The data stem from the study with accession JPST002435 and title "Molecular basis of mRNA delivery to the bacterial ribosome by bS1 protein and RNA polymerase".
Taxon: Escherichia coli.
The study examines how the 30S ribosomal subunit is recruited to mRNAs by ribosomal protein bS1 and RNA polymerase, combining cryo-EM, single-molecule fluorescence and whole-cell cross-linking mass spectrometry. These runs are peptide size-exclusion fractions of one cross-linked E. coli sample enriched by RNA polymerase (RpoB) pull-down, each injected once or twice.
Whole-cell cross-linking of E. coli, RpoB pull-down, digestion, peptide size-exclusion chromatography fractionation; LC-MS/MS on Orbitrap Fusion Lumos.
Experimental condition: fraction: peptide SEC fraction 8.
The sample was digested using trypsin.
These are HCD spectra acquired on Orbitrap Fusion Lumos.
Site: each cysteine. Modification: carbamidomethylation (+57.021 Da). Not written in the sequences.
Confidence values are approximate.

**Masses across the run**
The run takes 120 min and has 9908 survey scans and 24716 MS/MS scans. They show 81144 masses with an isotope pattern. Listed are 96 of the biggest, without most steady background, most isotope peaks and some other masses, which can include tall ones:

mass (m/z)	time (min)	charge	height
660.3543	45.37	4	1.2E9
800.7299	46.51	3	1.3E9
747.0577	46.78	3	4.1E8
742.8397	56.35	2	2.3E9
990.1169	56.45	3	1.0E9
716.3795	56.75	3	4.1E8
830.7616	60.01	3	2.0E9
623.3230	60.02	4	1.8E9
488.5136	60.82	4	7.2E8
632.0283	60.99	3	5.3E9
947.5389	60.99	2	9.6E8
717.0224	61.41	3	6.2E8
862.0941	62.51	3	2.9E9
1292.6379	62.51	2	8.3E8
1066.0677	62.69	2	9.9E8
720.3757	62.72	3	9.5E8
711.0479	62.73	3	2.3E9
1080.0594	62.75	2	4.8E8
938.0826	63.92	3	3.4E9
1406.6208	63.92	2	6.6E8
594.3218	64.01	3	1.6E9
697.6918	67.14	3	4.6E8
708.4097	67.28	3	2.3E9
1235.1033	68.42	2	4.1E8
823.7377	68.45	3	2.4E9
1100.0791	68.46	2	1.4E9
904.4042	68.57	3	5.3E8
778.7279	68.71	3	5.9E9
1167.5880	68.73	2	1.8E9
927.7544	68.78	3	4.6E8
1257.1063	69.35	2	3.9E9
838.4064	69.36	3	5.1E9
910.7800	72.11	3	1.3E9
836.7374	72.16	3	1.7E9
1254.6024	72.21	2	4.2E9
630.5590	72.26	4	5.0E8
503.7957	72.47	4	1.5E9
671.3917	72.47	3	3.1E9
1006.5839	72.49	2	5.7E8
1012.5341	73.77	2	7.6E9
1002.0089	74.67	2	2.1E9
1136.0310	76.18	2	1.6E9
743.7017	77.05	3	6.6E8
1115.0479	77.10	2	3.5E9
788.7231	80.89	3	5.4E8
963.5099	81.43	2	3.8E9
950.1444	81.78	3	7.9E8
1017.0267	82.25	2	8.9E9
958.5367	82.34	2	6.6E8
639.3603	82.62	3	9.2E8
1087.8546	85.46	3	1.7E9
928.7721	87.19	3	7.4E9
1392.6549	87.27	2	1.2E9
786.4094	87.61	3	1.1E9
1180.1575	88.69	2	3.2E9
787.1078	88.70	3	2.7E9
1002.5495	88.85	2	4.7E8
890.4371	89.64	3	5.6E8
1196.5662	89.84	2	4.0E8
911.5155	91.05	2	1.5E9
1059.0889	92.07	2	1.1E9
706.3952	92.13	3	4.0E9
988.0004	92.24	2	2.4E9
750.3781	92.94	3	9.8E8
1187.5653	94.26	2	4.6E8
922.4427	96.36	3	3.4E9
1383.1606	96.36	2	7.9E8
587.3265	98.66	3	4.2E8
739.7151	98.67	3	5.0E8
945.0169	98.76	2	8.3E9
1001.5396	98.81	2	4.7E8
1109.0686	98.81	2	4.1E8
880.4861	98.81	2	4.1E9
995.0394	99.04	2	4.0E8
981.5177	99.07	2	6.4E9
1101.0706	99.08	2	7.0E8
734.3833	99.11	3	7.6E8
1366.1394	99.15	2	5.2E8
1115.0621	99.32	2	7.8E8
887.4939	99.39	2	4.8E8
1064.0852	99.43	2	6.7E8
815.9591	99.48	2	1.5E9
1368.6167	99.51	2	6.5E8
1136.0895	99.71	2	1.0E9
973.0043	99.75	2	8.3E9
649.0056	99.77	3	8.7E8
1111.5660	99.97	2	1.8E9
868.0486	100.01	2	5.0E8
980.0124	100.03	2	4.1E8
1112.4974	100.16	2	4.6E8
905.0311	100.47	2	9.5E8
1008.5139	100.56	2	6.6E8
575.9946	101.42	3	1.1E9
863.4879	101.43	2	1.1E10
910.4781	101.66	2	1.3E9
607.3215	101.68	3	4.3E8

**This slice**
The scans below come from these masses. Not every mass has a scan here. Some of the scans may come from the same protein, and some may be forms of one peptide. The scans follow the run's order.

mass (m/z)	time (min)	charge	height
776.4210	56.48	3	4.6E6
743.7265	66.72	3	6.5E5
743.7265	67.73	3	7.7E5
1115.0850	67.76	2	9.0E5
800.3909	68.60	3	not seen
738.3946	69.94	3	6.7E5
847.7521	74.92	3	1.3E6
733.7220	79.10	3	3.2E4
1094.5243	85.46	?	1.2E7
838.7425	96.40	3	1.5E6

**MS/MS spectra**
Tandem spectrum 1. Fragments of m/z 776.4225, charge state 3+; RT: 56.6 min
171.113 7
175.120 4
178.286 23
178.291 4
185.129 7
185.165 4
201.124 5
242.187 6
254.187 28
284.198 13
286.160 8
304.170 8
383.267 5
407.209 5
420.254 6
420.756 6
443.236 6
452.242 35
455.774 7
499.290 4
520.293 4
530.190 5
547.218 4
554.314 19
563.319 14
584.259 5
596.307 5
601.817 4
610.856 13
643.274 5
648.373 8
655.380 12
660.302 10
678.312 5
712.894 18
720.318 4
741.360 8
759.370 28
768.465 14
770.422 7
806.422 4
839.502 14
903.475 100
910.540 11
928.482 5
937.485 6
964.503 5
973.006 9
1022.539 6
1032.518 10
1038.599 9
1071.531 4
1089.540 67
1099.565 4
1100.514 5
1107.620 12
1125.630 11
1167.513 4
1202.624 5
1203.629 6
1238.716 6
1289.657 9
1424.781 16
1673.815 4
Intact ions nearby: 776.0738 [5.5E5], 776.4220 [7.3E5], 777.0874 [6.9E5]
Ions assigned: 171.113 -> internal IG, 175.120 -> y1, 185.129 -> internal AI, 201.124 -> internal SI, 284.198 -> internal VIA, 383.267 -> internal IGVI, 407.209 -> y3, 420.254 -> b9++, 420.756 -> b9++ iso1, 443.236 -> y8-H2O++, 452.242 -> y8++, 455.774 -> b10++, 499.290 -> b5, 520.293 -> y4, 554.314 -> b12-H2O++, 563.319 -> b12++, 601.817 -> y11++, 610.856 -> b13-H2O++, 648.373 -> b14++, 655.380 -> b7, 712.894 -> b15++, 768.465 -> b8, 770.422 -> precursor-H2O+++, 806.422 -> y7, 839.502 -> b9, 903.475 -> y8, 910.540 -> b10, 1032.518 -> y9, 1038.599 -> b11, 1071.531 -> y10-H2O, 1089.540 -> y10, 1107.620 -> b12-H2O, 1125.630 -> b12, 1202.624 -> y11, 1203.629 -> y11 iso1, 1238.716 -> b13, 1289.657 -> y12, 1424.781 -> b15
Candidate: KGEAIGVIAAQSIGEPGTQLTMR
Estimated probability: 99%
Source protein: DNA-directed RNA polymerase subunit beta' (rpoC, P0A8T8)

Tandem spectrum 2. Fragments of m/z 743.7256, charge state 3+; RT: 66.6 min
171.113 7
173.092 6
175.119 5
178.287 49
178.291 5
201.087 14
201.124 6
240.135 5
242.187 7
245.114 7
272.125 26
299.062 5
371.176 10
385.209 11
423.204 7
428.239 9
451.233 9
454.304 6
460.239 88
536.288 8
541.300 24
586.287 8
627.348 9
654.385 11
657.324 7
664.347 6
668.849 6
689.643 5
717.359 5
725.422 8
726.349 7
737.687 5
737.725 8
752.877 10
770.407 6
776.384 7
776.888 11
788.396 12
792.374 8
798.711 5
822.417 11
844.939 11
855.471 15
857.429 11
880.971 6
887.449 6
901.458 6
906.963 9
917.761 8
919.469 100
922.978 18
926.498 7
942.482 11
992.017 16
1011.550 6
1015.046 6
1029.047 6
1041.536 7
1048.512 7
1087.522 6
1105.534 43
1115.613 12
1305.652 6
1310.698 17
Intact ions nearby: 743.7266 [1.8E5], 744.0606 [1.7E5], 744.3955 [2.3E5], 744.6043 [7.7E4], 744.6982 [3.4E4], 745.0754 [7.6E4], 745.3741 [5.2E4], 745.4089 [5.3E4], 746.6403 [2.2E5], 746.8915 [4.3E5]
Ions assigned: 171.113 -> internal IG, 173.092 -> a2, 175.119 -> y1, 201.087 -> b2, 201.124 -> internal SI, 272.125 -> b3, 385.209 -> b4, 423.204 -> y3, 428.239 -> y8-CH4SO++, 451.233 -> y8-H2O++, 460.239 -> y8++, 536.288 -> y4, 541.300 -> b6, 654.385 -> b7, 664.347 -> y5, 717.359 -> y13++, 725.422 -> b8, 737.725 -> precursor-H2O+++, 752.877 -> y14++, 788.396 -> y15++, 822.417 -> y7, 844.939 -> y16++, 855.471 -> y8-CH4SO, 901.458 -> y8-H2O, 919.469 -> y8, 922.978 -> y18++, 1011.550 -> b11, 1015.046 -> y20++, 1041.536 -> y10-CH4SO, 1048.512 -> y9, 1087.522 -> y10-H2O, 1105.534 -> y10, 1305.652 -> y12, 1310.698 -> b14
Candidate: GE(+14.02)AIGVIAAQSIGEPGTQLTM(+15.99)R
Estimated probability: 90%
Source protein: DNA-directed RNA polymerase subunit beta' (rpoC, P0A8T8)

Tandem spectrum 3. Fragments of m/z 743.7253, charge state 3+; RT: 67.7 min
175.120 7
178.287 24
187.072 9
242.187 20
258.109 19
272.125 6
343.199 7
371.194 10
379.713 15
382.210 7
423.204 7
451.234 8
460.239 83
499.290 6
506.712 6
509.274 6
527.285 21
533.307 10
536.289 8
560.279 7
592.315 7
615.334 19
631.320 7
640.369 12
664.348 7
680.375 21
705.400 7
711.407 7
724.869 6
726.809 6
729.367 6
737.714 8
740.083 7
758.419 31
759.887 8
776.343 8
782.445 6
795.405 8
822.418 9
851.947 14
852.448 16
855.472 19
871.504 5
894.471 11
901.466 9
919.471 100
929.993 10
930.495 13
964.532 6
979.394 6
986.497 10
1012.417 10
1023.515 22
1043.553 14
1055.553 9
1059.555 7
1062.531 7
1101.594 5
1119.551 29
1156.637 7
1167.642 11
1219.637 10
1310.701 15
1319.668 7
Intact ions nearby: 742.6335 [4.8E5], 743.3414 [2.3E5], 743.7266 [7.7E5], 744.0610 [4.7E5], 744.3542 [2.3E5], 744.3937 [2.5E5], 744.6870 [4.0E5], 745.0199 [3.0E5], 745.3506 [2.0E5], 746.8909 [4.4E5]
The same precursor as scan 2. A modification may sit on another residue here, which would move the fragments between the two sites. Recurring here: that scan's b14, y1, y3, y4, y5, y7, y8 and y8++.
Ions assigned: 175.120 -> y1, 187.072 -> b2, 258.109 -> b3, 343.199 -> a4, 371.194 -> b4, 423.204 -> y3, 451.234 -> y8-H2O++, 460.239 -> y8++, 499.290 -> a6, 509.274 -> b6-H2O, 527.285 -> b6, 536.289 -> y4, 560.279 -> y10++, 640.369 -> b7, 664.348 -> y5, 711.407 -> b8, 758.419 -> y7-CH4SO, 759.887 -> y14++, 782.445 -> b9, 795.405 -> y15++, 822.418 -> y7, 851.947 -> y16++, 852.448 -> y16++ iso1, 855.472 -> y8-CH4SO, 919.471 -> y8, 929.993 -> y18++, 930.495 -> y18++ iso1, 1055.553 -> y10-CH4SO, 1062.531 -> y9, 1119.551 -> y10, 1167.642 -> b13, 1310.701 -> b14, 1319.668 -> y12
Candidate: GEAIGVIAAQSIGE(+14.02)PGTQLTM(+15.99)R
Estimated probability: 90%
Source protein: DNA-directed RNA polymerase subunit beta' (rpoC, P0A8T8)

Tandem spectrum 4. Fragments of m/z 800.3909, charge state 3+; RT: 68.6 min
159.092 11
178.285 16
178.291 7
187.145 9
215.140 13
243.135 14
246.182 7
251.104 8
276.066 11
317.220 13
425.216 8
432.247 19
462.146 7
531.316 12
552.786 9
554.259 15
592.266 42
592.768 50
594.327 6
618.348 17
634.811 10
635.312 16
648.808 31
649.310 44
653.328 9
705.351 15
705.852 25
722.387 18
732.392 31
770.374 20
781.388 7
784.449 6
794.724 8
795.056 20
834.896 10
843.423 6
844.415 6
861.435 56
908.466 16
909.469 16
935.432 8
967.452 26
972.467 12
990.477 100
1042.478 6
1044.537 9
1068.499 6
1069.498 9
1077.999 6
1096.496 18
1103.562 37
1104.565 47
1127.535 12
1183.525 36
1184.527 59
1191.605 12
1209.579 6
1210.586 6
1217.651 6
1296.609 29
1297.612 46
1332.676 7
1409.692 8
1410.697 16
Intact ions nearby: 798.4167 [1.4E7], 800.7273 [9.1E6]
Ions assigned: 159.092 -> immonium W, 187.145 -> a2, 215.140 -> b2, 243.135 -> internal LE, 246.182 -> y2, 276.066 -> internal CD, 317.220 -> y3, 432.247 -> y4, 462.146 -> internal WCD, 531.316 -> y5, 592.266 -> b9++, 592.768 -> b9++ iso1, 594.327 -> b5, 618.348 -> y6, 648.808 -> b10++, 649.310 -> b10++ iso1, 705.351 -> b11++, 705.852 -> b11++ iso1, 722.387 -> b6, 732.392 -> y7, 794.724 -> precursor-NH3+++, 795.056 -> precursor-NH3+++ iso1, 843.423 -> y8-H2O, 844.415 -> y8-NH3, 861.435 -> y8, 908.466 -> b7, 909.469 -> b7 iso1, 972.467 -> y9-H2O, 990.477 -> y9, 1068.499 -> b8, 1103.562 -> y10, 1104.565 -> y10 iso1, 1183.525 -> b9, 1296.609 -> b10, 1297.612 -> b10 iso1, 1409.692 -> b11
Candidate: TLLHEQWCDLLEENSVDAVK
Estimated probability: 99%
Source protein: DNA-directed RNA polymerase subunit beta' (rpoC, P0A8T8)

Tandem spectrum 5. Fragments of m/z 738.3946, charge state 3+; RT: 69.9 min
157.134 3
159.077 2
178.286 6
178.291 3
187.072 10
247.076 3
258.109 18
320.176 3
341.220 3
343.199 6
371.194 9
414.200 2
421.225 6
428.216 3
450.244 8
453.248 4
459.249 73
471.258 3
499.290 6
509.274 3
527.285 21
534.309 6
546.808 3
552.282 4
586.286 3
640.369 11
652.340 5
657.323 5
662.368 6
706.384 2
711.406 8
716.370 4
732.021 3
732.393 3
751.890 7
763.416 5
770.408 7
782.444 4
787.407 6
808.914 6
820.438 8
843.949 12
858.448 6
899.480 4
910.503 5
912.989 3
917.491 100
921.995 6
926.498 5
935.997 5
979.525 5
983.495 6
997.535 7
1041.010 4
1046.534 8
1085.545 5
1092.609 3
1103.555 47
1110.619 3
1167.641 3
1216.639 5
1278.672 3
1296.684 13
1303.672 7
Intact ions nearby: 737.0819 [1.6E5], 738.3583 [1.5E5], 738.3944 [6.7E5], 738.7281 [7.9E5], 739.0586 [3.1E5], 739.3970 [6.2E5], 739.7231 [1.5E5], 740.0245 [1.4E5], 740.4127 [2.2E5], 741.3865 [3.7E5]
Relative to scan 3, the neutral mass is about 15.99 Da lighter. Recurring here: scan 3's b2, b3, b4, b6, b7, b8, b9 and b13. Shifted by that mass, divided by the ion's charge: scan 3's y9 to 1046.534, y10 to 1103.555, y10++ to 552.282, y12 to 1303.672, y14++ to 751.890.
Ions assigned: 159.077 -> a2, 187.072 -> b2, 258.109 -> b3, 320.176 -> y2, 341.220 -> internal AIGV, 343.199 -> a4, 371.194 -> b4, 421.225 -> y3, 428.216 -> b5, 450.244 -> y8-H2O++, 459.249 -> y8++, 499.290 -> a6, 509.274 -> b6-H2O, 527.285 -> b6, 534.309 -> y4, 552.282 -> y10++, 640.369 -> b7, 652.340 -> y12++, 662.368 -> y5, 711.406 -> b8, 716.370 -> y13++, 732.393 -> precursor-H2O+++, 751.890 -> y14++, 763.416 -> y6, 782.444 -> b9, 787.407 -> y15++, 820.438 -> y7, 843.949 -> y16++, 899.480 -> y8-H2O, 910.503 -> b10, 912.989 -> y18-H2O++, 917.491 -> y8, 921.995 -> y18++, 979.525 -> b11-H2O, 997.535 -> b11, 1046.534 -> y9, 1085.545 -> y10-H2O, 1092.609 -> b12-H2O, 1103.555 -> y10, 1110.619 -> b12, 1167.641 -> b13, 1216.639 -> y11, 1278.672 -> b14-H2O, 1296.684 -> b14, 1303.672 -> y12
Candidate: GEAIGVIAAQSIGEPGTQLTMR(+14.02)
Estimated probability: 85%
Source protein: DNA-directed RNA polymerase subunit beta' (rpoC, P0A8T8)

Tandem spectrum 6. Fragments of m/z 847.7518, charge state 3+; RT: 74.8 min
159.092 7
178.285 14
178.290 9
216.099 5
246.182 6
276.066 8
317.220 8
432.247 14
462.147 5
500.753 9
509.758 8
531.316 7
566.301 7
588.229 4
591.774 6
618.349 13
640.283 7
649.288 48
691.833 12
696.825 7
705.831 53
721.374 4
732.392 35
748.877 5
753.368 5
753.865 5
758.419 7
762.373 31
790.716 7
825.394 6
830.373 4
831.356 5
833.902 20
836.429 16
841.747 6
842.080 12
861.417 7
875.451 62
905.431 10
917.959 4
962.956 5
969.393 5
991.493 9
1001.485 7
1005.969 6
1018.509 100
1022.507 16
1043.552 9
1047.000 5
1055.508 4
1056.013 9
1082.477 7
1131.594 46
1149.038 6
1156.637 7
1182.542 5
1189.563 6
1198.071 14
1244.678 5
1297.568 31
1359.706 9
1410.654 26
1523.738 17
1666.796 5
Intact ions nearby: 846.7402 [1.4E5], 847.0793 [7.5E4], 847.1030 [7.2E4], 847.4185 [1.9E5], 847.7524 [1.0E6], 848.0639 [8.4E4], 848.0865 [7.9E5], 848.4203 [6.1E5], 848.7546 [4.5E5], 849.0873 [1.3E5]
Relative to scan 4, the neutral mass is about 142.08 Da heavier. Shared peaks include scan 4's y2, y3, y4, y5, y6 and y7.
Ions assigned: 159.092 -> immonium W, 216.099 -> b2, 246.182 -> y2, 276.066 -> internal CD, 317.220 -> y3, 432.247 -> y4, 462.147 -> internal WCD, 500.753 -> y9-H2O++, 509.758 -> y9++, 531.316 -> y5, 566.301 -> y10++, 591.774 -> b9++, 618.349 -> y6, 640.283 -> b10-H2O++, 649.288 -> b10++, 696.825 -> b11-H2O++, 705.831 -> b11++, 732.392 -> y7, 753.368 -> b12-H2O++, 753.865 -> b12-NH3++, 762.373 -> b12++, 825.394 -> b13-NH3++, 833.902 -> b13++, 836.429 -> b7, 841.747 -> precursor-H2O+++, 842.080 -> precursor-NH3+++, 875.451 -> y8, 905.431 -> b14++, 1001.485 -> y9-NH3, 1005.969 -> b16++, 1018.509 -> y9, 1022.507 -> b8, 1047.000 -> b17-NH3++, 1055.508 -> b17++, 1056.013 -> b17++ iso1, 1131.594 -> y10, 1182.542 -> b9, 1189.563 -> b20-NH3++, 1198.071 -> b20++, 1244.678 -> y11, 1297.568 -> b10, 1359.706 -> y12, 1410.654 -> b11, 1523.738 -> b12, 1666.796 -> b13
Candidate: NTLLHEQWCDLLE(+14.02)E(+14.02)NSVDAVK
Estimated probability: 90%
Source protein: DNA-directed RNA polymerase subunit beta' (rpoC, P0A8T8)

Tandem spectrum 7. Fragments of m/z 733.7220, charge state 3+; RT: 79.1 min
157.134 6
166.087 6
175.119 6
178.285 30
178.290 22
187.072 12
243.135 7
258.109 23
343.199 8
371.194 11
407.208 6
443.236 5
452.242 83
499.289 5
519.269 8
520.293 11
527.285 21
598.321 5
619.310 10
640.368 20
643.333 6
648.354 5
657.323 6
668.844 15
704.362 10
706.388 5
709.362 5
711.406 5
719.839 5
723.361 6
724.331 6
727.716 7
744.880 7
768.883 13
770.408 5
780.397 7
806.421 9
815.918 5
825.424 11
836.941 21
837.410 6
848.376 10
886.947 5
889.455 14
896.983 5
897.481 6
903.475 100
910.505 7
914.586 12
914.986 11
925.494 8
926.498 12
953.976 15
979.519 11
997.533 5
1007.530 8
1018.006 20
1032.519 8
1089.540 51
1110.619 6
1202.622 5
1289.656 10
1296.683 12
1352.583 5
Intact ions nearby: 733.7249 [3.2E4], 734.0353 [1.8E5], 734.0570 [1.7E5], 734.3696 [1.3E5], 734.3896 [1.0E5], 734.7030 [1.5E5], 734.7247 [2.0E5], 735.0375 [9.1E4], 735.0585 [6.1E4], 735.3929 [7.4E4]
Relative to scan 5, this peptide measures about 14.02 Da lighter. The peaks in common include that scan's b4, b6, b7, b8, b10, b11, b12 and b14. Moved by the same mass: that scan's y3 to 407.208, y4 to 520.293, y5 to 648.354, y7 to 806.421, y8 to 903.475.
Ions assigned: 175.119 -> y1, 187.072 -> b2, 258.109 -> b3, 343.199 -> a4, 371.194 -> b4, 407.208 -> y3, 443.236 -> y8-H2O++, 452.242 -> y8++, 499.289 -> a6, 520.293 -> y4, 527.285 -> b6, 598.321 -> internal PGTQLT, 640.368 -> b7, 648.354 -> y5, 709.362 -> y13++, 711.406 -> b8, 727.716 -> precursor-H2O+++, 744.880 -> y14++, 780.397 -> y15++, 806.421 -> y7, 836.941 -> y16++, 903.475 -> y8, 910.505 -> b10, 914.986 -> y18++, 979.519 -> b11-H2O, 997.533 -> b11, 1032.519 -> y9, 1089.540 -> y10, 1110.619 -> b12, 1202.622 -> y11, 1289.656 -> y12, 1296.683 -> b14
Candidate: GEAIGVIAAQSIGEPGTQLTMR
Estimated probability: 99%
Source protein: DNA-directed RNA polymerase subunit beta' (rpoC, P0A8T8)

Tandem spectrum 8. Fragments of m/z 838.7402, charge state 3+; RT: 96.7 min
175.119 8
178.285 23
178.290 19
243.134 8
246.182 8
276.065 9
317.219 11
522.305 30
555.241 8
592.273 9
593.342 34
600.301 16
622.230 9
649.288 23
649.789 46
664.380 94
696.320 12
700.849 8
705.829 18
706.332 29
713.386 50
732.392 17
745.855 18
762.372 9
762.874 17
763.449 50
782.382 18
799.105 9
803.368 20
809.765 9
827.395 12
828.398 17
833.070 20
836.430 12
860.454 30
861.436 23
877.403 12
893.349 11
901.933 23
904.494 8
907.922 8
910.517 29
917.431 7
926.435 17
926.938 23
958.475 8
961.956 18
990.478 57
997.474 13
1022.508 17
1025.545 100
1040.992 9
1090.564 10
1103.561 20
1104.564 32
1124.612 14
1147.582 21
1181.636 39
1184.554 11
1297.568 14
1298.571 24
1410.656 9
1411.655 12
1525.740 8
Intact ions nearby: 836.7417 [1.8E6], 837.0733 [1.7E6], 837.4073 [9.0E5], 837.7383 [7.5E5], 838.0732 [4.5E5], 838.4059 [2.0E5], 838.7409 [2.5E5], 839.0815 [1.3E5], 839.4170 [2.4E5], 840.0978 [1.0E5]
Ions assigned: 246.182 -> y2, 317.219 -> y3, 649.288 -> b10++, 649.789 -> b10++ iso1, 705.829 -> b11++, 706.332 -> b11++ iso1, 732.392 -> y7, 762.372 -> b12++, 762.874 -> b12++ iso1, 836.430 -> b7, 861.436 -> y8, 990.478 -> y9, 1022.508 -> b8, 1103.561 -> y10, 1104.564 -> y10 iso1, 1297.568 -> b10, 1298.571 -> b10 iso1, 1410.656 -> b11, 1411.655 -> b11 iso1
Candidate: NTLLHEQWCDLLEENSVDAVK as its M+1 isotope
Estimated probability: 70%
Source protein: DNA-directed RNA polymerase subunit beta' (rpoC, P0A8T8), if the peptide is right

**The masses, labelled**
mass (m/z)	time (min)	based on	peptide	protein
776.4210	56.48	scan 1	KGEAIGVIAAQSIGEPGTQLTMR	rpoC
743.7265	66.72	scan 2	GE(+14.02)AIGVIAAQSIGEPGTQLTM(+15.99)R	rpoC
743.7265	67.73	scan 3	GEAIGVIAAQSIGE(+14.02)PGTQLTM(+15.99)R	rpoC
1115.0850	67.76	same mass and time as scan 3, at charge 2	GEAIGVIAAQSIGE(+14.02)PGTQLTM(+15.99)R	rpoC
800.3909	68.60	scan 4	TLLHEQWCDLLEENSVDAVK	rpoC
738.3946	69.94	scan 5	GEAIGVIAAQSIGEPGTQLTMR(+14.02)	rpoC
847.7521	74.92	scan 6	NTLLHEQWCDLLE(+14.02)E(+14.02)NSVDAVK	rpoC
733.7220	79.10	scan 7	GEAIGVIAAQSIGEPGTQLTMR	rpoC
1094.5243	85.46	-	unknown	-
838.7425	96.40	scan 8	NTLLHEQWCDLLEENSVDAVK as its M+1 isotope (uncertain)	rpoC, if the peptide is right

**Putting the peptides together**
- Scans 1, 2, 3, 4, 5, 6 and 7: 4 peptides of DNA-directed RNA polymerase subunit beta' (rpoC, P0A8T8). These scans cover residues 861-881 and 911-933 of its 1407 residues. Scan 8 may belong here too.